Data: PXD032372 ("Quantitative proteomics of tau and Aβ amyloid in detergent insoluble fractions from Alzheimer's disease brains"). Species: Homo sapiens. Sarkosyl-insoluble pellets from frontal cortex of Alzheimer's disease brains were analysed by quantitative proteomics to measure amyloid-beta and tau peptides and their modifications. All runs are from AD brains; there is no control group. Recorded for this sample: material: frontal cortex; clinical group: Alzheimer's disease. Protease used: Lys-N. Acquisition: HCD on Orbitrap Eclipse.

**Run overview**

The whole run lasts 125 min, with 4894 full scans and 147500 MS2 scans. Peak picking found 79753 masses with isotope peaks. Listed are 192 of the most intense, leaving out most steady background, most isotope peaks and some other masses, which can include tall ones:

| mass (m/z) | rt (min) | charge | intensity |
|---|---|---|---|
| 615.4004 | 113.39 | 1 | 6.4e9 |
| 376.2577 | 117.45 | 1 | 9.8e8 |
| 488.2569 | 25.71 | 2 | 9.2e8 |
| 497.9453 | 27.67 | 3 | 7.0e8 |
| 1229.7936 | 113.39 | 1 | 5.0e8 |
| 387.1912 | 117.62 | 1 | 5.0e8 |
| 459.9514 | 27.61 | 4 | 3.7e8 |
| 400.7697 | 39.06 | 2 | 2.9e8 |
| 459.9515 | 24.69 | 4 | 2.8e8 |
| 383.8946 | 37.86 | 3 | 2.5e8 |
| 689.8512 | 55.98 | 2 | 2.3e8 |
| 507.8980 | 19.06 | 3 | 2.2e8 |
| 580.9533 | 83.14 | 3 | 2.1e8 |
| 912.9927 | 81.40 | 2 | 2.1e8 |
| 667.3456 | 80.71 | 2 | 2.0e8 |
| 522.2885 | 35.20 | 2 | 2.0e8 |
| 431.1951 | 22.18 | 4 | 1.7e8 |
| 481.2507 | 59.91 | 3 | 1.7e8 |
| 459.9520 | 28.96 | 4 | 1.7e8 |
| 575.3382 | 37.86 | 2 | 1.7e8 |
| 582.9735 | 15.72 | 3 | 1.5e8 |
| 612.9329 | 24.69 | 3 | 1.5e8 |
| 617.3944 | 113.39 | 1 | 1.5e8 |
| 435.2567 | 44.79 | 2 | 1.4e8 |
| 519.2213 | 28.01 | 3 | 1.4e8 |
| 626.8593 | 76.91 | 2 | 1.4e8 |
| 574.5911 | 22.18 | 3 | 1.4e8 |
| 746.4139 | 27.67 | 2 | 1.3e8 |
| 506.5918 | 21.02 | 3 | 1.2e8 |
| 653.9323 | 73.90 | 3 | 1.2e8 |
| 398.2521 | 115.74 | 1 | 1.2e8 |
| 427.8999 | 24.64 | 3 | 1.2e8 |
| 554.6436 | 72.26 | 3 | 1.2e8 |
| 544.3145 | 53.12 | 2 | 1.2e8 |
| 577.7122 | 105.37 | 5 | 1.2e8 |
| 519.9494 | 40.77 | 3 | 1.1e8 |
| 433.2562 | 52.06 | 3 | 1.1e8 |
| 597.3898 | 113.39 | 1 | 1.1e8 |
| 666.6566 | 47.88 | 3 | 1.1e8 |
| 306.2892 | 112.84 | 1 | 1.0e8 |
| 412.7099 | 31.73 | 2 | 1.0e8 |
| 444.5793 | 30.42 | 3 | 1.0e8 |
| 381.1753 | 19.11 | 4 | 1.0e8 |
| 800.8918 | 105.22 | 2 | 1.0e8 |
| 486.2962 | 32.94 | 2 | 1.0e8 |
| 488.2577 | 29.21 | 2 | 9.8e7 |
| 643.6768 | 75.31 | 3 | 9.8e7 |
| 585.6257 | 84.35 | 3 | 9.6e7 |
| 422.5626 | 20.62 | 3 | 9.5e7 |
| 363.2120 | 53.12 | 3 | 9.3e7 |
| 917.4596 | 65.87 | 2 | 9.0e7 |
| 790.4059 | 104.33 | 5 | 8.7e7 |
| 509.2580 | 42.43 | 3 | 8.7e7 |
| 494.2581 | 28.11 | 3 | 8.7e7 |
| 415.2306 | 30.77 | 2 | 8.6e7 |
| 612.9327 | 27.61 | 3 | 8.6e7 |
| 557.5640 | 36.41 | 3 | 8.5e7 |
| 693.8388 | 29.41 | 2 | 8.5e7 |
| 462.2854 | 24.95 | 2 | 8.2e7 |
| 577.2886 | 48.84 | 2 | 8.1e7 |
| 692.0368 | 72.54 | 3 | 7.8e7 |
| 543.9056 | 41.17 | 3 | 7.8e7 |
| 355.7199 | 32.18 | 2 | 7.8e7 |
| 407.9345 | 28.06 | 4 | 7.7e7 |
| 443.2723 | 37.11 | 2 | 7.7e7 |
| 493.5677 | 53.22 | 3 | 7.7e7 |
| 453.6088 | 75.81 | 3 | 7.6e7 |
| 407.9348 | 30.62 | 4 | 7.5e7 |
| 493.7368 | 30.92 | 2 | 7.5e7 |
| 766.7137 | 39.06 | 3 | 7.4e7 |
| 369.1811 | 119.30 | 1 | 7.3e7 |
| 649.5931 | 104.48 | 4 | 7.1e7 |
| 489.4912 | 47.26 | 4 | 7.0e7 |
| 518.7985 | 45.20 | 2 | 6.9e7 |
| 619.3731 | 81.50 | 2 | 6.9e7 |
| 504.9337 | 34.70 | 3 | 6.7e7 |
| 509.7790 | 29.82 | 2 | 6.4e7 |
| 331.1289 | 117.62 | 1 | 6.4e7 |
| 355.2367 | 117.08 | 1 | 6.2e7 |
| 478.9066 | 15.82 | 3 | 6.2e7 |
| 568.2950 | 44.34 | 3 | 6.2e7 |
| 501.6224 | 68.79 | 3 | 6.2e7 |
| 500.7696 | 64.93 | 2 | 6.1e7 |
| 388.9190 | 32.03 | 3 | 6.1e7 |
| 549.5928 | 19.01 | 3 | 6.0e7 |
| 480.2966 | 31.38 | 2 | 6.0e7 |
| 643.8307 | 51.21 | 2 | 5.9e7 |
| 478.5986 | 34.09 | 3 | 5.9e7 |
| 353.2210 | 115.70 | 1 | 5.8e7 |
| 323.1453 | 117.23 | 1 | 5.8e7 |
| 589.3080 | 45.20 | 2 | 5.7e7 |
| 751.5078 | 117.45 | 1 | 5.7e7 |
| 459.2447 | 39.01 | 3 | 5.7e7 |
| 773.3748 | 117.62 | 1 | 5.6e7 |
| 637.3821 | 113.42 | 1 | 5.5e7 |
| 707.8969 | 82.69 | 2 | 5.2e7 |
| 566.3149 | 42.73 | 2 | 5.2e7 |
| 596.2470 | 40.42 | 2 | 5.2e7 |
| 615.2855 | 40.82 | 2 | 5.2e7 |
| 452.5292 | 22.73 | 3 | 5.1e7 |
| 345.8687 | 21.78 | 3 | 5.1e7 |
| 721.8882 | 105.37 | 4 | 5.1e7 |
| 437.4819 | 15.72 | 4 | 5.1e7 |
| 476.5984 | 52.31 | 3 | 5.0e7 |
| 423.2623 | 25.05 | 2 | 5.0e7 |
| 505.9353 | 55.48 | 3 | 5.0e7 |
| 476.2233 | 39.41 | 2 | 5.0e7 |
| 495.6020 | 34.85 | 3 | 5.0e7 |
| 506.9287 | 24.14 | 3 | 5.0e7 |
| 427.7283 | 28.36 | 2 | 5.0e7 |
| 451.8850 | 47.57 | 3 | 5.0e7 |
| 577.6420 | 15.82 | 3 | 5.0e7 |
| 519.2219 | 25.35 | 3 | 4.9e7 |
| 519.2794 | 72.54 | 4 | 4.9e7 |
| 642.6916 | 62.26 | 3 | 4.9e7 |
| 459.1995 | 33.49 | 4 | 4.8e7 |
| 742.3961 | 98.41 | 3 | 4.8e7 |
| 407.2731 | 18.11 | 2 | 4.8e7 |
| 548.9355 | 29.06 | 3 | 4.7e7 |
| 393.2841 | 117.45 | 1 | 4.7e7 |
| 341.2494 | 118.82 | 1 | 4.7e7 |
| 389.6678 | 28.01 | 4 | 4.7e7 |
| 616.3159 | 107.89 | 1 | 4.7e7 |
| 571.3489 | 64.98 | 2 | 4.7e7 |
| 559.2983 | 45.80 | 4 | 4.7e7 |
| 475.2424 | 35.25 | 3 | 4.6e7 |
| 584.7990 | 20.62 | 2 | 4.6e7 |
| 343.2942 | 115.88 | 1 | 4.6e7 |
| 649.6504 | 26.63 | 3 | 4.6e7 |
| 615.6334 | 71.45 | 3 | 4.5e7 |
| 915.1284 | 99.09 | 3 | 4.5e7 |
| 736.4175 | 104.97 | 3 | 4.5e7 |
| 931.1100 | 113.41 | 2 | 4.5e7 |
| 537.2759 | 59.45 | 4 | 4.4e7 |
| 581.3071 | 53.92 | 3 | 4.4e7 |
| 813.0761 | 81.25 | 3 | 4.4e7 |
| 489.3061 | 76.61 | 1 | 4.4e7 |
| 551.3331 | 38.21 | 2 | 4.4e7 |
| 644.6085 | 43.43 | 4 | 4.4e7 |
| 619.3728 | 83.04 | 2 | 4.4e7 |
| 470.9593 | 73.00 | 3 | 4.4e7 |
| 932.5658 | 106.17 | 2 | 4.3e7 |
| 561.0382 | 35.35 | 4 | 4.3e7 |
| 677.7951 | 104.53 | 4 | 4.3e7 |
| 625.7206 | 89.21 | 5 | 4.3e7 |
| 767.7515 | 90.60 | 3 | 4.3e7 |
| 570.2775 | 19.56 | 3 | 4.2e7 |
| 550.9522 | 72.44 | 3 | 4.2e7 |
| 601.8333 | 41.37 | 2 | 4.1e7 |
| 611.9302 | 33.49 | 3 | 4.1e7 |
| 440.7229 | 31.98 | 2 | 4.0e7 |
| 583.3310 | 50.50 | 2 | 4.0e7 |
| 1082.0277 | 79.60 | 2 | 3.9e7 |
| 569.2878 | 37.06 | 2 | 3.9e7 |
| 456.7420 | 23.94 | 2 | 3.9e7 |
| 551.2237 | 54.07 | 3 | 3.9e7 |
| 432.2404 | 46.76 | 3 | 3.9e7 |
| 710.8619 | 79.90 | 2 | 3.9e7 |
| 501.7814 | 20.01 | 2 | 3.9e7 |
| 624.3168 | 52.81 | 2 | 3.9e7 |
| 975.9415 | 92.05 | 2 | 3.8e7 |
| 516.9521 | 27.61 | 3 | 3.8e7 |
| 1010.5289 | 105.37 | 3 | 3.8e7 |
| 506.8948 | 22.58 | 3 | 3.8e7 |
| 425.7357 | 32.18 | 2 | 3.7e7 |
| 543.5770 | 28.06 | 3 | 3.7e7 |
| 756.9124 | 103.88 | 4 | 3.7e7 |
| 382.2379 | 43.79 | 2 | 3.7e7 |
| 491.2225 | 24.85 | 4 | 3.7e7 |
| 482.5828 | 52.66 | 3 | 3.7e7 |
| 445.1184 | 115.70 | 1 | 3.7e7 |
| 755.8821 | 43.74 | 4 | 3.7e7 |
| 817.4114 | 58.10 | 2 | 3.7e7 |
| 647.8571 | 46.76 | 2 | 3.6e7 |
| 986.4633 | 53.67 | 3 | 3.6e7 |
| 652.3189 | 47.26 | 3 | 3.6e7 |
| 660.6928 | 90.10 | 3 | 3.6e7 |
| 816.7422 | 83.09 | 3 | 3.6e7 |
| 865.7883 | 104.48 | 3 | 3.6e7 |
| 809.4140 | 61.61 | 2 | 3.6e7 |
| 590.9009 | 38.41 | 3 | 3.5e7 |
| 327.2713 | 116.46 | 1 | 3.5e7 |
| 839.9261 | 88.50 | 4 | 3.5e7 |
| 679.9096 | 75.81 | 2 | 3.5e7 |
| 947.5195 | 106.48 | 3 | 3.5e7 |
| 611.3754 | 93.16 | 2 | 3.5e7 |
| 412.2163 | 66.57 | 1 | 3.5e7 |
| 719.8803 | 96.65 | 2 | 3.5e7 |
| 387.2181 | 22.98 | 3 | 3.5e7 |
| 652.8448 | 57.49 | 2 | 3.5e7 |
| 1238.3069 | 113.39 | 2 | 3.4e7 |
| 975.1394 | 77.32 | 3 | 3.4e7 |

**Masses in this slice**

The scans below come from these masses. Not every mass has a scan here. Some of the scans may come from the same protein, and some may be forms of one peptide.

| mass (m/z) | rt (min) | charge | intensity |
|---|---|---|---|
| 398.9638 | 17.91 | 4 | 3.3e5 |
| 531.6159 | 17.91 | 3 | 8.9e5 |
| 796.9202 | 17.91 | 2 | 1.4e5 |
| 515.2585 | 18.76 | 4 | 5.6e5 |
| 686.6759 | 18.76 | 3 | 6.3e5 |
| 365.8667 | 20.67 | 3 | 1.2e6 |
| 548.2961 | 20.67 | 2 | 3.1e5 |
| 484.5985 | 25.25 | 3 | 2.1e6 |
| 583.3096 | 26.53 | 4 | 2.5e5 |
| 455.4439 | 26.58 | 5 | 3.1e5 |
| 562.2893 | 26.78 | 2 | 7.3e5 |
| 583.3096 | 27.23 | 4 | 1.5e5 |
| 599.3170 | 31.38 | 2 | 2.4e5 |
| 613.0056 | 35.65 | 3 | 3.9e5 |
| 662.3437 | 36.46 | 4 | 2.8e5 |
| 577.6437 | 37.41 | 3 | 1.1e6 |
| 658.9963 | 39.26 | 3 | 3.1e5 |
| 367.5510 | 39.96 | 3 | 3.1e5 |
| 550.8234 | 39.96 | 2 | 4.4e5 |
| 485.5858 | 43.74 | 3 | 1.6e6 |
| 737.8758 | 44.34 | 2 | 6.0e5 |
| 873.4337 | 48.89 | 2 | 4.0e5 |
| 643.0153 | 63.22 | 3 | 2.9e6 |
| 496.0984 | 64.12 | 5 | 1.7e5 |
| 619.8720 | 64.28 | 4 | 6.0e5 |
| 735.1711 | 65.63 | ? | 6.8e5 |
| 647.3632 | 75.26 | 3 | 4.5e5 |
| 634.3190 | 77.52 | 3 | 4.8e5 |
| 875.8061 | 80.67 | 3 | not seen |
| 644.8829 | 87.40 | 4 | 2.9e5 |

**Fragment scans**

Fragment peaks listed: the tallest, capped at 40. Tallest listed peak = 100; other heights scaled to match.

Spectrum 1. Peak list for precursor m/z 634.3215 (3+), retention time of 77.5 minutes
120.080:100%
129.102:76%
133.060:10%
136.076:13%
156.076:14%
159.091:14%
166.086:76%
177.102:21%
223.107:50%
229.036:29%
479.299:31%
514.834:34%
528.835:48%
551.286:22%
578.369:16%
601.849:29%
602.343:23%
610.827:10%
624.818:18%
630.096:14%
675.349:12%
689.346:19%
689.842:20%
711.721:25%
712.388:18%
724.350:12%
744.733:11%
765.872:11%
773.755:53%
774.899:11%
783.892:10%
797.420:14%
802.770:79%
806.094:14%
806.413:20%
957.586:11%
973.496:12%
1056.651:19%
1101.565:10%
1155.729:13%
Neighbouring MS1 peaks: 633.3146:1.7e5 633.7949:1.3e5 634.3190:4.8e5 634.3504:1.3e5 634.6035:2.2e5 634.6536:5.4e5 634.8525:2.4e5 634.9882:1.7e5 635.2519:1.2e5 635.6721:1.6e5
Assignments:
- y1+, 166.086
- y2+, 223.107
- b9+, 1101.565
- b9++, 551.286
- b10++, 624.818
- b11++, 689.346
- b12-NH3++, 724.350
- imm(F), 120.080
- imm(Y), 136.076
- b11++ isotope, 689.842
Proposed peptides:
1. KIRPGEYEQFESTIGF, probability 90%
Protein: Band 4.1-like protein 1 (EPB41L1, Q9H4G0)

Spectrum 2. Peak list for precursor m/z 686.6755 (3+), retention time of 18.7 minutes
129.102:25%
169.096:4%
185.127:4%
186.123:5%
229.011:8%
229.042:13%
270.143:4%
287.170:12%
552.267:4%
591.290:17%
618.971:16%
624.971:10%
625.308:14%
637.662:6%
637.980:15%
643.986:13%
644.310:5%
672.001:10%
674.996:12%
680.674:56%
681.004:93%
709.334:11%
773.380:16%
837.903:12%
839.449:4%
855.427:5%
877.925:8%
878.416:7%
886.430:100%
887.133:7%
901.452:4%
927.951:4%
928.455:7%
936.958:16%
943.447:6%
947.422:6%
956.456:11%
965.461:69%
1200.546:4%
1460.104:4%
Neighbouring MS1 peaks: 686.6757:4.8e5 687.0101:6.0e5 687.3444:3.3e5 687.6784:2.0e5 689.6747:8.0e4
Assignments:
- y10++, 552.267
- y13++, 709.334
- y14++, 773.380
- y15++, 837.903
- y16++, 886.430
- y16+++, 591.290
- y17++, 936.958
- y17+++, 624.971
- y18++, 965.461
- b2+, 186.123
- b3+, 287.170
- y17-H2O++, 927.951
- y18-H2O++, 956.456
- b2-NH3+, 169.096
- b3-NH3+, 270.143
- precursor-H2O+++, 680.674
- precursor-NH3+++, 681.004
- y17+++ isotope, 625.308
- y17-H2O++ isotope, 928.455
Proposed peptides:
1. KGTPEKANERAGLREGSEE, probability 90%
Protein: Band 4.1-like protein 1 (EPB41L1, Q9H4G0)

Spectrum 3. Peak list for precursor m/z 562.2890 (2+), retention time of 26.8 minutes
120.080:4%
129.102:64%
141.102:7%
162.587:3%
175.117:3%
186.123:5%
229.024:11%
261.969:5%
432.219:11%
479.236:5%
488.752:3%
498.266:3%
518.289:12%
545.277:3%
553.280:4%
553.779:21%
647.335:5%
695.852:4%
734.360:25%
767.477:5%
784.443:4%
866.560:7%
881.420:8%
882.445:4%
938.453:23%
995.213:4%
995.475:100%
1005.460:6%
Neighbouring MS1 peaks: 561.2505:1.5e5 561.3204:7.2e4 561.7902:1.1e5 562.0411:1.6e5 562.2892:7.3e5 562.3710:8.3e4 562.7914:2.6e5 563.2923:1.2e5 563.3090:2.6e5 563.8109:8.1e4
Assignments:
- y4+, 518.289
- y5+, 647.335
- y6+, 734.360
- y7+, 881.420
- y8+, 938.453
- y9+, 995.475
- b2+, 186.123
- b8++, 432.219
- precursor-H2O++, 553.280
- precursor-NH3++, 553.779
- imm(F), 120.080
Proposed peptides:
1. KGGFSETRIE, probability 99%
Protein: Band 4.1-like protein 1 (EPB41L1, Q9H4G0)

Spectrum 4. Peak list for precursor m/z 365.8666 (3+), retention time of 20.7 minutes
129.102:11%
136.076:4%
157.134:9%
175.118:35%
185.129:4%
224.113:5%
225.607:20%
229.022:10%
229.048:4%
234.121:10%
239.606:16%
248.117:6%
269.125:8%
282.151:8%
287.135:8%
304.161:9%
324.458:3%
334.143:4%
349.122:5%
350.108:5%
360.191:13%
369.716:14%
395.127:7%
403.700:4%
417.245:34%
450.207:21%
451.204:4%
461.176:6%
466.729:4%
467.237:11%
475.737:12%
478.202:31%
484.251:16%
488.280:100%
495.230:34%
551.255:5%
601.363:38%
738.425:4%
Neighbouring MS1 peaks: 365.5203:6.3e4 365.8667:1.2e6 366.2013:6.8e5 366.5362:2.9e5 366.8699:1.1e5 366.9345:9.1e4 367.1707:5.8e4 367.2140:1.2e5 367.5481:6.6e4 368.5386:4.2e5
Assignments:
- y1+, 175.118
- y2+, 304.161
- y3+, 417.245
- y4+, 488.280
- y5+, 601.363
- y6+, 738.425
- y6++, 369.716
- y8++, 484.251
- b4+, 495.230
- b4++, 248.117
- y2-NH3+, 287.135
- y8-NH3++, 475.737
- b4-NH3+, 478.202
- b4-NH3++, 239.606
- a4+, 467.237
- precursor-NH3+++, 360.191
- internal LA-CO, 157.134
- internal LA, 185.129
Proposed peptides:
1. KDNHLAIER, probability 99%
Protein: Band 4.1-like protein 1 (EPB41L1, Q9H4G0)

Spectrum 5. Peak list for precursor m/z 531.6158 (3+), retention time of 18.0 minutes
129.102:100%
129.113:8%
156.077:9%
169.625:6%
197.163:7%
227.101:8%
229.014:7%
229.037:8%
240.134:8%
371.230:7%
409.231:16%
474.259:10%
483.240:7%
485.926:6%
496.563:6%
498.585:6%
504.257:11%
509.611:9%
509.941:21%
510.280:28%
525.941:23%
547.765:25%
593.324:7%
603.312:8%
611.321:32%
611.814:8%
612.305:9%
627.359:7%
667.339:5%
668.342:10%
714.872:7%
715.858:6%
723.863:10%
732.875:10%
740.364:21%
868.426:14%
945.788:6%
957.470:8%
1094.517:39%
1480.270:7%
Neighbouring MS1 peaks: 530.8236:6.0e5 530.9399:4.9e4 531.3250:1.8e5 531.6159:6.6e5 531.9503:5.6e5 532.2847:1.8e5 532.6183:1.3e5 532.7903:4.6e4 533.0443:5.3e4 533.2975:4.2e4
Assignments:
- y1+, 156.077
- y3+, 409.231
- y4+, 510.280
- y5+, 611.321
- y6+, 740.364
- y7+, 868.426
- y9+, 1094.517
- y9++, 547.765
- y10++, 611.814
- y11++, 668.342
- y12++, 732.875
- b3+, 371.230
- y5-H2O+, 593.324
- y12-H2O++, 723.863
- b2-H2O+, 240.134
- precursor-NH3+++, 525.941
- internal PE, 227.101
- imm(R), 129.113
Proposed peptides:
1. KELKPEQETTPRH, probability 99%
Protein: Band 4.1-like protein 1 (EPB41L1, Q9H4G0)

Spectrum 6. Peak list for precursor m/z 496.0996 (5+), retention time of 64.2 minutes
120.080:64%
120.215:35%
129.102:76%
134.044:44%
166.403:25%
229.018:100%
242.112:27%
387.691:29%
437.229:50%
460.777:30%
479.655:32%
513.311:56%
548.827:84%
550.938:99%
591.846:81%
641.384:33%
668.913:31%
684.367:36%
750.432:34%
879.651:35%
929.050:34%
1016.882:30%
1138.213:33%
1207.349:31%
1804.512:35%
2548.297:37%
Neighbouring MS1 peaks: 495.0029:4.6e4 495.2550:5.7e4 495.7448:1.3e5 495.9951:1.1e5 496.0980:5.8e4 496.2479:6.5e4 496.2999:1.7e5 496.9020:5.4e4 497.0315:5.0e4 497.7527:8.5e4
Assignments:
- y10++, 513.311
- y11++, 548.827
- y23+++, 750.432
- b12++, 591.846
- b13++, 641.384
Proposed peptides:
1. KVISSANRAVVGVVAGGGRIDKPIL, probability 60%
Protein: Large ribosomal subunit protein uL2 (RPL8, P62917), if the peptide is right

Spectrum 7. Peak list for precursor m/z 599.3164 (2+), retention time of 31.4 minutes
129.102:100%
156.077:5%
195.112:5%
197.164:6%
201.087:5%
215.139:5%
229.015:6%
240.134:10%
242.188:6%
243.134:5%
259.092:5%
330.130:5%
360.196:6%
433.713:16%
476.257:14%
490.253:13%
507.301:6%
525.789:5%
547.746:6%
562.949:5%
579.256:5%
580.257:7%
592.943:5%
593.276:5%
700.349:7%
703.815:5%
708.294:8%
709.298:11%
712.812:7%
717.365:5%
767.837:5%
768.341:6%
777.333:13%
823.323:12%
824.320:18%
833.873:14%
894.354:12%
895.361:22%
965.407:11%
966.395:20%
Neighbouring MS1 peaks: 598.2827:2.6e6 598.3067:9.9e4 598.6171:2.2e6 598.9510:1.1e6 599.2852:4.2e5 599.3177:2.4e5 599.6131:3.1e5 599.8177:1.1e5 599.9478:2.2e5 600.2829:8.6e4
Assignments:
- b2+, 242.188
- b4+, 507.301
- b6++, 360.196
- b7++, 433.713
- b8++, 490.253
Proposed peptides:
1. KLQHPDM(+15.99)LVT, probability 90%
Protein: Band 4.1-like protein 1 (EPB41L1, Q9H4G0)
Likely also present: KLEEAEKAADESERGM (3+), giving y5+ 579.256, b6+ 700.349, y6+ 708.294, y7+ 823.323

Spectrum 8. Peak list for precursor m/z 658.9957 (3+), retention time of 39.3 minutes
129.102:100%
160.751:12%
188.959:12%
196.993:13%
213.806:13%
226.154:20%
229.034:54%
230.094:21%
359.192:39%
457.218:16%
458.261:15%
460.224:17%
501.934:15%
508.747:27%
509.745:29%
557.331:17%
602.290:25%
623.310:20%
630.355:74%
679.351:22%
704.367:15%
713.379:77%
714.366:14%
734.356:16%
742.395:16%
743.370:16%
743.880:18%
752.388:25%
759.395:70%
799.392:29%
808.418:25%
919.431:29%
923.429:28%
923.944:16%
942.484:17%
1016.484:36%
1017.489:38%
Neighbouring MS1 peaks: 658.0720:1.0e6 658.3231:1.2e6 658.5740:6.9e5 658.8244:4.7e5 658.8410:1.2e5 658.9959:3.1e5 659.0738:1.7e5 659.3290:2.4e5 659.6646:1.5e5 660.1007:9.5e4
Assignments:
- y7+, 713.379
- y9+, 942.484
- y17++, 923.944
- b3+, 359.192
- b4+, 458.261
- b5+, 557.331
- b6+, 704.367
- b9-NH3+, 1016.484
- b9-NH3++, 508.747
- internal VVM(+15.99)N, 460.224
- b9-NH3+ isotope, 1017.489
Proposed peptides:
1. KTEVVM(+15.99)NSQQTPVGTPKD, probability 90%
Protein: Paralemmin-1 (PALM, O75781)

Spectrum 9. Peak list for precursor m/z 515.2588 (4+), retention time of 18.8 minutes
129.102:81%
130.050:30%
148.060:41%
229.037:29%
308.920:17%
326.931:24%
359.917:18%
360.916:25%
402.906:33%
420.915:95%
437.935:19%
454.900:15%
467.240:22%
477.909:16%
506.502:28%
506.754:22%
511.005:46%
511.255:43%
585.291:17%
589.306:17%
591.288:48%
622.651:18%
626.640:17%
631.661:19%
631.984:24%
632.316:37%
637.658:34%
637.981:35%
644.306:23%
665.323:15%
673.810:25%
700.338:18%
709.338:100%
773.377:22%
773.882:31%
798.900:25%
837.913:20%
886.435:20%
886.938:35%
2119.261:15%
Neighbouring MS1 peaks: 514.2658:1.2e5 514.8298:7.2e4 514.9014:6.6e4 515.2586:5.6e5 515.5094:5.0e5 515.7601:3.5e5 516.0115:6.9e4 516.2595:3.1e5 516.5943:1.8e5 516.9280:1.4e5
The same neutral mass as scan 2, at another charge and at about the same time. Recurring here: scan 2's y13++, y14++, y15++, y16++ and y16+++.
Assignments:
- y1+, 148.060
- y12++, 673.810
- y13++, 709.338
- y14++, 773.377
- y15++, 837.913
- y16++, 886.435
- y16+++, 591.288
- b18+++, 637.658
- y1-H2O+, 130.050
- y13-H2O++, 700.338
- precursor-NH3++++, 511.005
- precursor-NH3++++ isotope, 511.255
- y14++ isotope, 773.882
- y16++ isotope, 886.938
Proposed peptides:
1. KGTPEKANERAGLREGSEE, probability 90%
Protein: Band 4.1-like protein 1 (EPB41L1, Q9H4G0)

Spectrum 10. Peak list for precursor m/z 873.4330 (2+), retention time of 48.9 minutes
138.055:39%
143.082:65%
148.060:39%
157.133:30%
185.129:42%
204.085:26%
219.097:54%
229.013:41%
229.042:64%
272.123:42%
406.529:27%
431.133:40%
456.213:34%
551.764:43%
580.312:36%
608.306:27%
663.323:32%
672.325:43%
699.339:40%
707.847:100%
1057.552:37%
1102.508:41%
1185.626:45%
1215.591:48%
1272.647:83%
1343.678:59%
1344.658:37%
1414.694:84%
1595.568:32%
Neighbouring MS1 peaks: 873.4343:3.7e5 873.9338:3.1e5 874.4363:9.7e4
Assignments:
- y1+, 148.060
- y2+, 219.097
- y9+, 1057.552
- y10+, 1185.626
- y11+, 1272.647
- b2+, 143.082
- b3+, 272.123
- b10+, 1102.508
- b10++, 551.764
- b11+, 1215.591
- b11++, 608.306
- b12+, 1343.678
- b12++, 672.325
- b13+, 1414.694
- b13++, 707.847
- b5-H2O+, 456.213
- b12-H2O++, 663.323
- b13-NH3++, 699.339
- internal AI-CO, 157.133
- internal AI, 185.129
Proposed peptides:
1. AAETTSQQERLQAIAE, probability 99%
Protein: Paralemmin-1 (PALM, O75781)

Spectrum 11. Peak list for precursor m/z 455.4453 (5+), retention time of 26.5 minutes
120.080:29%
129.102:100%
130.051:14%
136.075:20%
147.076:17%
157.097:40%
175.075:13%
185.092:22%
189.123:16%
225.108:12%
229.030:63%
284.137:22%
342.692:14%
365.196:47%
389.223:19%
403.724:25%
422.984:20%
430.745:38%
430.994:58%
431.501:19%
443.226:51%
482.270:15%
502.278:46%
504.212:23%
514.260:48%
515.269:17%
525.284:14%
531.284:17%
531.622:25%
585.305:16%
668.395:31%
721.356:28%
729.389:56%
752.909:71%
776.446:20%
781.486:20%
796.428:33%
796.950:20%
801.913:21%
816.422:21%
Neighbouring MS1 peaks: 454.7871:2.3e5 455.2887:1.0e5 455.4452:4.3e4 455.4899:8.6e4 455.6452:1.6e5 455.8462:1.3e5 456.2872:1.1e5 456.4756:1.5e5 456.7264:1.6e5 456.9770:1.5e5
Assignments:
- y6+, 729.389
- y6++, 365.196
- y7+, 816.422
- y14++, 752.909
- y14+++, 502.278
- y15++, 796.428
- y15+++, 531.284
- b4+, 443.226
- b5+, 514.260
- b6+, 585.305
- y15+++ isotope, 531.622
Proposed peptides:
1. KENAAAPSPVRAPAPSPAKEER, probability 90%
Protein: Paralemmin-1 (PALM, O75781)

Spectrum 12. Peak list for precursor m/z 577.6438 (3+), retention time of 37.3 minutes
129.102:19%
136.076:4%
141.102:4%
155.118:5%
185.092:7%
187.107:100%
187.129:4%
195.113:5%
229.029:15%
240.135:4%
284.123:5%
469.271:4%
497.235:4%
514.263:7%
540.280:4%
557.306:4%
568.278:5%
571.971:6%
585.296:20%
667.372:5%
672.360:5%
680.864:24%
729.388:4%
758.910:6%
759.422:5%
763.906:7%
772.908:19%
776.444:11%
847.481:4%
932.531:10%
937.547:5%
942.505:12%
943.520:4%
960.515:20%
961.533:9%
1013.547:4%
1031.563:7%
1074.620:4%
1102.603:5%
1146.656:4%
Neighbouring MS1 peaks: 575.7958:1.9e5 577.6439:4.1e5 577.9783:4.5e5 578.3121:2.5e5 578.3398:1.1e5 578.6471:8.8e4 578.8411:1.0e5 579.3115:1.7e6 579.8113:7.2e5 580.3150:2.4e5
Relative to scan 11, this peptide measures about 542.28 Da lighter. Shared peaks include scan 11's b5+ and b6+. Moved by the same mass: that scan's y6+ to 187.107 (y2+ here).
Assignments:
- y2+, 187.107
- b5+, 514.263
- b6+, 585.296
- b14++, 680.864
- b15++, 729.388
- b16++, 772.908
- y9-H2O+, 847.481
- y11-H2O+, 1031.563
- b2-H2O+, 240.135
- b5-NH3+, 497.235
- b6-NH3+, 568.278
- b14-NH3++, 672.360
- b16-H2O++, 763.906
- precursor-NH3+++, 571.971
- internal PS, 185.092
Proposed peptides:
1. KENAAAPSPVRAPAPSPA, probability 90%
Protein: Paralemmin-1 (PALM, O75781)

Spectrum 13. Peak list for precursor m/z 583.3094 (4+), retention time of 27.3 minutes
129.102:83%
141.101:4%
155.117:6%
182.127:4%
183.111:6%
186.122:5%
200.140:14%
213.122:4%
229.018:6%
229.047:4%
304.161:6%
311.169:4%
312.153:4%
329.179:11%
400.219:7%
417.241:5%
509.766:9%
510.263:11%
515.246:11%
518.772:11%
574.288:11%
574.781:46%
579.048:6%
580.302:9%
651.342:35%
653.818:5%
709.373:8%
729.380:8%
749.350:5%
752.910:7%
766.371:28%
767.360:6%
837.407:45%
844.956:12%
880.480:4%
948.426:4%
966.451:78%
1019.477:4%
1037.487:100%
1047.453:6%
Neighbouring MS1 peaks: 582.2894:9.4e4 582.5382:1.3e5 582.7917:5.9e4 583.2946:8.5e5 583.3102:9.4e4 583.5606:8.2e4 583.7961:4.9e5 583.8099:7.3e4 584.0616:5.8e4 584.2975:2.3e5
Assignments:
- y2+, 304.161
- y6+, 729.380
- y14++, 752.910
- y16++, 844.956
- y17++, 880.480
- b14++, 709.373
- precursor-NH3++++, 579.048
Proposed peptides:
1. KE(+57.02)NAAAPSPVRAPAPSPAKEER, probability 25%
2. K(+57.02)ENAAAPSPVRAPAPSPAKEER, probability 10%
The peaks do not settle the modification site.
Protein: Paralemmin-1 (PALM, O75781), if the peptide is right

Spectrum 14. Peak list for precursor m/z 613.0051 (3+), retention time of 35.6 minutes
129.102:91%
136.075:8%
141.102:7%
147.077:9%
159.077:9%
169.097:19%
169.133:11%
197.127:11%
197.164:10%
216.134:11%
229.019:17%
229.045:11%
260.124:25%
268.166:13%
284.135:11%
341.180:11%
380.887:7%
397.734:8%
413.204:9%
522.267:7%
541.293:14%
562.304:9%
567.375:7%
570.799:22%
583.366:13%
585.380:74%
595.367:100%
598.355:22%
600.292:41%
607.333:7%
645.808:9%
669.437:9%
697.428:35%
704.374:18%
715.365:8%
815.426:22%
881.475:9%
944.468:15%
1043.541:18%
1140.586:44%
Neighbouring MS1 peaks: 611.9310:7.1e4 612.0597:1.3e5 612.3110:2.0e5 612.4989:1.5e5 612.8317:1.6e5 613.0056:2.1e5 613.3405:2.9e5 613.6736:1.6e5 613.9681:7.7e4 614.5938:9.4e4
Assignments:
- y3+, 260.124
- y6+, 600.292
- y8+, 815.426
- y9+, 944.468
- y10+, 1043.541
- y10++, 522.267
- y11+, 1140.586
- y11++, 570.799
- y14++, 704.374
- b2+, 216.134
- b6+, 598.355
- b7+, 697.428
- b17++, 881.475
- precursor-NH3+++, 607.333
- internal PAV, 268.166
- internal KPD, 341.180
- internal PVES, 413.204
Proposed peptides:
1. KSLTPAVPVESKPDKPSG, probability 99%
Protein: Calpastatin (CAST, P20810)

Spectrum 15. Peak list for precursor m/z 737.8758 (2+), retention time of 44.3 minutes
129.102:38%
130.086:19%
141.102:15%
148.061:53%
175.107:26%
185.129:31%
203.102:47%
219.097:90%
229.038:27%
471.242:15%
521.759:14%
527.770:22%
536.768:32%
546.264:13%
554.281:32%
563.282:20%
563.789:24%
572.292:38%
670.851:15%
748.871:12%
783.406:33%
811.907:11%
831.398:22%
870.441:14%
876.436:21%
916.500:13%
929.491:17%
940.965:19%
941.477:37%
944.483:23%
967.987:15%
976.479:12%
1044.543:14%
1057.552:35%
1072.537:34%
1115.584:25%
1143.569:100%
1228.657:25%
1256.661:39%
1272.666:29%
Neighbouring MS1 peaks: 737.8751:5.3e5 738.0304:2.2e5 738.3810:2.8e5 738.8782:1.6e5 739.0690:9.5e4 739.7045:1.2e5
Compared with scan 10, this peptide measures about 271.11 Da lighter. The peaks in common include that scan's y1+, y2+, y9+ and y11+. Shifted by that mass, divided by the ion's charge: that scan's b10+ to 831.398 (b7+ here), b11+ to 944.483 (b8+ here), b12++ to 536.768 (b9++ here), b13+ to 1143.569 (b10+ here), b13++ to 572.292 (b10++ here).
Assignments:
- y1+, 148.061
- y2+, 219.097
- y8+, 929.491
- y9+, 1057.552
- y11+, 1272.666
- b2+, 203.102
- b7+, 831.398
- b8+, 944.483
- b9+, 1072.537
- b9++, 536.768
- b10+, 1143.569
- b10++, 572.292
- b11+, 1256.661
- b9-H2O++, 527.770
- b10-H2O++, 563.282
- a2+, 175.107
- a9+, 1044.543
- a10+, 1115.584
- a11+, 1228.657
- internal AI, 185.129
Proposed peptides:
1. TTSQQERLQAIAE, probability 99%
Protein: Paralemmin-1 (PALM, O75781)

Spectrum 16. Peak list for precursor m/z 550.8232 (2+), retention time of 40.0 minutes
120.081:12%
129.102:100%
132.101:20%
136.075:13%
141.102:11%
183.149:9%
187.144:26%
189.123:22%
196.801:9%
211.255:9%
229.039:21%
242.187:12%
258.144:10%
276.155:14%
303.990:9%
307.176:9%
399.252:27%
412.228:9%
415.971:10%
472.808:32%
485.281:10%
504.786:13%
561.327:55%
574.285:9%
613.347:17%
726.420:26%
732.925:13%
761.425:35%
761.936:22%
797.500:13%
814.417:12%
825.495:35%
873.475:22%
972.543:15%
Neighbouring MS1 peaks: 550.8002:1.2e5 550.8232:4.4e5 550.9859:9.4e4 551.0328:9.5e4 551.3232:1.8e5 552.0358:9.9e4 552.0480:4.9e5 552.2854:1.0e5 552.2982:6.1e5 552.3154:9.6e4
Assignments:
- y1+, 132.101
- y2+, 189.123
- y3+, 276.155
- y8+, 873.475
- y9+, 972.543
- b5+, 613.347
- b5++, 307.176
- b6+, 726.420
- b7+, 825.495
- b9++, 485.281
- y3-H2O+, 258.144
- a7+, 797.500
Proposed peptides:
1. KVNRDIVSGL, probability 99%
Protein: Rho GDP-dissociation inhibitor 2 (ARHGDIB, P52566)

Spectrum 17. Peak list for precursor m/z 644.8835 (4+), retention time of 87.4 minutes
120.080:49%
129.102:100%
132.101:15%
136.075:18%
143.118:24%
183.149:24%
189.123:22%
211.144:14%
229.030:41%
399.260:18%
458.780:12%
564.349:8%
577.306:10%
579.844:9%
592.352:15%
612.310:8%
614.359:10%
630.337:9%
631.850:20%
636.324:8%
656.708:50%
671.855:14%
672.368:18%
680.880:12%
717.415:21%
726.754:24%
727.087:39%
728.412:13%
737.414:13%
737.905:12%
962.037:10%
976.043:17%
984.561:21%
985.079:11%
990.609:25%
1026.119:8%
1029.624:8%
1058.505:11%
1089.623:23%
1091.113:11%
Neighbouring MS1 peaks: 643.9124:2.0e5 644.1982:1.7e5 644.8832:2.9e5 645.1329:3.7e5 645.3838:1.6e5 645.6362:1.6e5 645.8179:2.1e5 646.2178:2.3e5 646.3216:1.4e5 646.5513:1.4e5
Assignments:
- y1+, 132.101
- y2+, 189.123
- y4+, 399.260
- y9+, 990.609
- b13++, 680.880
- b14++, 737.414
- b18++, 984.561
- b18+++, 656.708
- b20++, 1089.623
- b20+++, 726.754
- b2-NH3+, 211.144
- b13-NH3++, 672.368
- b14-H2O++, 728.412
- b18-NH3++, 976.043
- internal PRQPL, 592.352
- b20+++ isotope, 727.087
Proposed peptides:
1. KVTGETRVLSSTTLLPRQPLPLGI, probability 90%
Protein: Paralemmin-1 (PALM, O75781)

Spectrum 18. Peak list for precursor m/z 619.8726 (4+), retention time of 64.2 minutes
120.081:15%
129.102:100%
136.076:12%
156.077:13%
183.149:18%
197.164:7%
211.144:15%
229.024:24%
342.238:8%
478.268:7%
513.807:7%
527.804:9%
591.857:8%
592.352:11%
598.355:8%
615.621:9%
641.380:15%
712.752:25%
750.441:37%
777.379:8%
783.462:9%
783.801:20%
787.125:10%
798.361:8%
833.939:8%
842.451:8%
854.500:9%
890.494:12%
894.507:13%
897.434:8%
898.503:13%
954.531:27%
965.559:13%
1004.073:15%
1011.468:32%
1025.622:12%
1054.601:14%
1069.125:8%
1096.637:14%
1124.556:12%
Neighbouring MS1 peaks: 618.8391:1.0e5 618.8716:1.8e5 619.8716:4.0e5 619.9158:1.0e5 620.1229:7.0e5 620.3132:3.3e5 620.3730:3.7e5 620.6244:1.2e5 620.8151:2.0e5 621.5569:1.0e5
Assignments:
- y3+, 342.238
- y10+, 1025.622
- y11+, 1096.637
- y12++, 598.355
- y22+++, 712.752
- y23+++, 750.441
- b10++, 513.807
- b12++, 591.857
- b13++, 641.380
- b17++, 783.462
- b21++, 1004.073
- b2-NH3+, 211.144
- precursor-NH3++++, 615.621
Proposed peptides:
1. KVISSANRAVVGVVAGGGRIDKPIL, probability 90%
Protein: Large ribosomal subunit protein uL2 (RPL8, P62917)

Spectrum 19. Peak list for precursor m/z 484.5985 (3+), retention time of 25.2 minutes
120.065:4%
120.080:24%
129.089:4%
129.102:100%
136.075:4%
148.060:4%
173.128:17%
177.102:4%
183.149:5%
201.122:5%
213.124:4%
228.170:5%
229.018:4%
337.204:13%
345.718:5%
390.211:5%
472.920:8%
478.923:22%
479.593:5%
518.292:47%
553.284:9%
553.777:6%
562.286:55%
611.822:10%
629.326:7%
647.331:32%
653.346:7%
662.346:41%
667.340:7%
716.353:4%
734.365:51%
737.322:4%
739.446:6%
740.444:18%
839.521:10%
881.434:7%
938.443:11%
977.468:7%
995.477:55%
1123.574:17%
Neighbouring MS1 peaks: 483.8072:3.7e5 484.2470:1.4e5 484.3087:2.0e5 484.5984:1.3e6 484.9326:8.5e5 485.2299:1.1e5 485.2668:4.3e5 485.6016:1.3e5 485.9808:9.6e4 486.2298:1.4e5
Relative to scan 3, this peptide measures about 328.21 Da heavier. Shared peaks include scan 3's y4+, y5+, y6+, y7+, y8+ and y9+.
Assignments:
- y1+, 148.060
- y4+, 518.292
- y5+, 647.331
- y6+, 734.365
- y7+, 881.434
- y8+, 938.443
- y9+, 995.477
- y10+, 1123.574
- y10++, 562.286
- y11++, 611.822
- y12++, 662.346
- y5-H2O+, 629.326
- y6-H2O+, 716.353
- y9-H2O+, 977.468
- y10-H2O++, 553.284
- y10-NH3++, 553.777
- y12-H2O++, 653.346
- b2-NH3+, 213.124
- precursor-NH3+++, 478.923
- internal TV-CO, 173.128
- internal TV, 201.122
- internal VK, 228.170
- internal KGGF, 390.211
- imm(F), 120.080
Proposed peptides:
1. KTVKGGFSETRIE, probability 99%
Protein: Band 4.1-like protein 1 (EPB41L1, Q9H4G0)

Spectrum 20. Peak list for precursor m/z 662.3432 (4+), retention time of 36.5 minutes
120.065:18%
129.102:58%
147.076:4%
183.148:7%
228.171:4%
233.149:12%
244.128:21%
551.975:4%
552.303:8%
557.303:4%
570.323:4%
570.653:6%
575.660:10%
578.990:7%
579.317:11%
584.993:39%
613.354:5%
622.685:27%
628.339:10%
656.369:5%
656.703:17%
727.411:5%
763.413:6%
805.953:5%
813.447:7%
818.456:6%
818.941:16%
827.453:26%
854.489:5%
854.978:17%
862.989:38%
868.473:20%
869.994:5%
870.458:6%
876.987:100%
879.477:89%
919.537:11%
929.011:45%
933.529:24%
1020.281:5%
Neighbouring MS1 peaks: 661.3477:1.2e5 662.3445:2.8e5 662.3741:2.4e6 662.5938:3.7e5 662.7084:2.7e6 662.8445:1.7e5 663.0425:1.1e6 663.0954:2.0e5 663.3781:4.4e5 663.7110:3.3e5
Assignments:
- y1+, 147.076
- y2+, 244.128
- b7+, 557.303
- b8+, 628.339
- b9+, 727.411
Proposed peptides:
1. KSGAAAAAVTTETAQHAQGAKPQVQPQ, probability 60%
Protein: Ferrochelatase, mitochondrial (FECH, P22830), if the peptide is right

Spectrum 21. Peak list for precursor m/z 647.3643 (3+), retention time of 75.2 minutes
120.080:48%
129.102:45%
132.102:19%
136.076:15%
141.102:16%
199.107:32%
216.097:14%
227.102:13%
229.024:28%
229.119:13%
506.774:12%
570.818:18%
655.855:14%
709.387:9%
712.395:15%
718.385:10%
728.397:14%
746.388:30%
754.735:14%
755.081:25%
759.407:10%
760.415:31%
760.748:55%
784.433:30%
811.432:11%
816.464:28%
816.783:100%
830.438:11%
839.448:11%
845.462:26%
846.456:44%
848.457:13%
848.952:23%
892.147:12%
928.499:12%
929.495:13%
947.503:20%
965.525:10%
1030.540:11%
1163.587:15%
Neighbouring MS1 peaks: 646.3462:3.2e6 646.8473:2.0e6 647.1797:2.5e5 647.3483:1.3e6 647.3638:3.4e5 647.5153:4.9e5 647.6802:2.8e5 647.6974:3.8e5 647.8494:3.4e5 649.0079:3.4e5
Assignments:
- y1+, 132.102
- b12++, 655.855
- b13++, 712.395
- b15++, 784.433
- b17++, 848.457
- b16-NH3++, 811.432
- b17-H2O++, 839.448
- b17++ isotope, 848.952
Proposed peptides:
1. KEELPRAVGTQTLSGAGLL, probability 90%
Protein: Sorting nexin-1 (SNX1, Q13596)

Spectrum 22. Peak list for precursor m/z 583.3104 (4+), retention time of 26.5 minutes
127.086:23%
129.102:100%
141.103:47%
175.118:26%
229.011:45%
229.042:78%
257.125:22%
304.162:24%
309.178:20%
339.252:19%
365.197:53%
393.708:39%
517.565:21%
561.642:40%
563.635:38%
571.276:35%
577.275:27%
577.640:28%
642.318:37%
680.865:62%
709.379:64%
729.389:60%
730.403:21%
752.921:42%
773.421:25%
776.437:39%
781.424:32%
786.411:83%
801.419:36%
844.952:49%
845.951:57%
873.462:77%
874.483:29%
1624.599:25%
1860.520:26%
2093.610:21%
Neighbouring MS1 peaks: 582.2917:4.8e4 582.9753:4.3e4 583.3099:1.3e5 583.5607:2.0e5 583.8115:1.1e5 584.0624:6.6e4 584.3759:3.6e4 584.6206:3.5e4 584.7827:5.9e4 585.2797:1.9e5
Assignments:
- y1+, 175.118
- y2+, 304.162
- y6+, 729.389
- y6++, 365.197
- y14++, 752.921
- y16++, 844.952
- y16+++, 563.635
- b5+, 571.276
- b6+, 642.318
- b14++, 709.379
- b16++, 801.419
- internal NAA, 257.125
Proposed peptides:
1. KE(+57.02)NAAAPSPVRAPAPSPAKEER, probability 35%
Protein: Paralemmin-1 (PALM, O75781), if the peptide is right

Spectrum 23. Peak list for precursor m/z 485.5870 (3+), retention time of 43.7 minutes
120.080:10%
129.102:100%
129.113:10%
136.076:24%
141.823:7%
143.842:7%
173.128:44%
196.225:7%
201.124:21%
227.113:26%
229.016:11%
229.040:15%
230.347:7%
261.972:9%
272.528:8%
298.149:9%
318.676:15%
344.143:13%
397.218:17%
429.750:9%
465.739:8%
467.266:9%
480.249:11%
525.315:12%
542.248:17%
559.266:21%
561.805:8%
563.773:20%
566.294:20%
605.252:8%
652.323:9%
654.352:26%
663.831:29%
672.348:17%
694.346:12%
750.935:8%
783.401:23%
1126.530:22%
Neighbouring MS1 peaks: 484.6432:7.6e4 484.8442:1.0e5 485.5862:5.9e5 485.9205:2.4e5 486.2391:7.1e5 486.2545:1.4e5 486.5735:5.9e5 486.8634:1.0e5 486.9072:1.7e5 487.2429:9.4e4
Assignments:
- y2+, 227.113
- y3+, 298.149
- y4+, 397.218
- y5+, 525.315
- y6+, 654.352
- y7+, 783.401
- y10+, 1126.530
- y10++, 563.773
- y12++, 663.831
- b5+, 559.266
- b6+, 672.348
- y6-H2O++, 318.676
- b5-NH3+, 542.248
- internal IDD, 344.143
Proposed peptides:
1. KSIDDLEEKVAHA, probability 99%
Protein: Isoform 3 of Tropomyosin alpha-1 chain (TPM1, P09493-3) (or a close relative)

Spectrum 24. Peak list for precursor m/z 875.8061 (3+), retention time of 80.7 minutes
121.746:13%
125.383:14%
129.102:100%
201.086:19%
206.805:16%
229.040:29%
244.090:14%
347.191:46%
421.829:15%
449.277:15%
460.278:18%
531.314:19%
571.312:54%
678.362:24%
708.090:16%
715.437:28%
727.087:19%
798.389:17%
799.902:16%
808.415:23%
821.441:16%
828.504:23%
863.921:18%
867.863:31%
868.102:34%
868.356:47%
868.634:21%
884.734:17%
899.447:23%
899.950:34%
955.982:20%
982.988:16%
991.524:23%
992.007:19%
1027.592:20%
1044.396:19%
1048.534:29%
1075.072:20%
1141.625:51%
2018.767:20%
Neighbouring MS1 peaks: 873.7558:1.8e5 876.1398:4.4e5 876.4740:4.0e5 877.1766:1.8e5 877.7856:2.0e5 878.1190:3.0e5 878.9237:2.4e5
Assignments:
- y3+, 347.191
- y4+, 460.278
- y5+, 531.314
- y7+, 715.437
- y8+, 828.504
- b8++, 449.277
- b10+, 1141.625
- b10++, 571.312
- b12++, 678.362
- b14++, 799.902
- b15++, 863.921
- b16++, 899.447
- b17++, 955.982
- b18++, 991.524
- y2-H2O+, 201.086
- b18-NH3++, 982.988
- b20-NH3++, 1075.072
- internal DQ, 244.090
- b16++ isotope, 899.950
Proposed peptides:
1. KRIIITGDEDVDQDQALALAIKEA, probability 90%
Protein: Band 4.1-like protein 1 (EPB41L1, Q9H4G0)

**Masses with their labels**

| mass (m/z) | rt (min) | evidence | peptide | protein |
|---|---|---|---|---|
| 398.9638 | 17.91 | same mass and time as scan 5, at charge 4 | KELKPEQETTPRH | EPB41L1 |
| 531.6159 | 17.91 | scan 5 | KELKPEQETTPRH | EPB41L1 |
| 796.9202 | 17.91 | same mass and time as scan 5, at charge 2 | KELKPEQETTPRH | EPB41L1 |
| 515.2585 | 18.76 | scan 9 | KGTPEKANERAGLREGSEE | EPB41L1 |
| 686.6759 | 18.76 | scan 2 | KGTPEKANERAGLREGSEE | EPB41L1 |
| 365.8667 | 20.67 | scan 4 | KDNHLAIER | EPB41L1 |
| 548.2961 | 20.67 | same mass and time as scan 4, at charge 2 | KDNHLAIER | EPB41L1 |
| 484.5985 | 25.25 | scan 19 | KTVKGGFSETRIE | EPB41L1 |
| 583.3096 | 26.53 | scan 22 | KE(+57.02)NAAAPSPVRAPAPSPAKEER (only a guess) | PALM, if the peptide is right |
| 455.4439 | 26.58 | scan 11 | KENAAAPSPVRAPAPSPAKEER | PALM |
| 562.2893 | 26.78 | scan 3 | KGGFSETRIE | EPB41L1 |
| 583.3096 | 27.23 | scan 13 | KE(+57.02)NAAAPSPVRAPAPSPAKEER (only a guess) | PALM, if the peptide is right |
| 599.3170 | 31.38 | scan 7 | KLQHPDM(+15.99)LVT | EPB41L1 |
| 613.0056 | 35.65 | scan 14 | KSLTPAVPVESKPDKPSG | CAST |
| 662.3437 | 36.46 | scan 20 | KSGAAAAAVTTETAQHAQGAKPQVQPQ (uncertain) | FECH, if the peptide is right |
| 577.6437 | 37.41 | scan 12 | KENAAAPSPVRAPAPSPA | PALM |
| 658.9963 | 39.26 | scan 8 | KTEVVM(+15.99)NSQQTPVGTPKD | PALM |
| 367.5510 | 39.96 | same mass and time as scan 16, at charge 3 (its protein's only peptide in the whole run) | KVNRDIVSGL | ARHGDIB (rests on one peptide) |
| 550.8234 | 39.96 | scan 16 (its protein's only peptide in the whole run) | KVNRDIVSGL | ARHGDIB (rests on one peptide) |
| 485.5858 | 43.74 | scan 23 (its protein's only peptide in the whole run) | KSIDDLEEKVAHA | TPM1 (or a close relative) (rests on one peptide) |
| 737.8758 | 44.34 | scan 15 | TTSQQERLQAIAE | PALM |
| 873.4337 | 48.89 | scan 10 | AAETTSQQERLQAIAE | PALM |
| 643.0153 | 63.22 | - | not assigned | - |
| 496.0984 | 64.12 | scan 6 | KVISSANRAVVGVVAGGGRIDKPIL (uncertain) | RPL8, if the peptide is right |
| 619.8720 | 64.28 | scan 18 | KVISSANRAVVGVVAGGGRIDKPIL | RPL8 |
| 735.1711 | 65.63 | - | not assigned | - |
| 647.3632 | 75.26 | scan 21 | KEELPRAVGTQTLSGAGLL | SNX1 |
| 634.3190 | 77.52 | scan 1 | KIRPGEYEQFESTIGF | EPB41L1 |
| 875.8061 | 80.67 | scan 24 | KRIIITGDEDVDQDQALALAIKEA | EPB41L1 |
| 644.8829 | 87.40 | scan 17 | KVTGETRVLSSTTLLPRQPLPLGI | PALM |

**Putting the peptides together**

- Scans 1, 2, 3, 4, 5, 7, 9, 19 and 24: 8 peptides of Band 4.1-like protein 1 (EPB41L1, Q9H4G0). These scans cover residues 337-352, 480-492, 548-566, 595-603 and 813-859 of its 881 residues.
- Scans 8, 10, 11, 12, 15 and 17: 6 peptides of Paralemmin-1 (PALM, O75781). These scans cover residues 5-20, 109-148 and 180-203 of its 387 residues. Scans 13 and 22 may belong here too.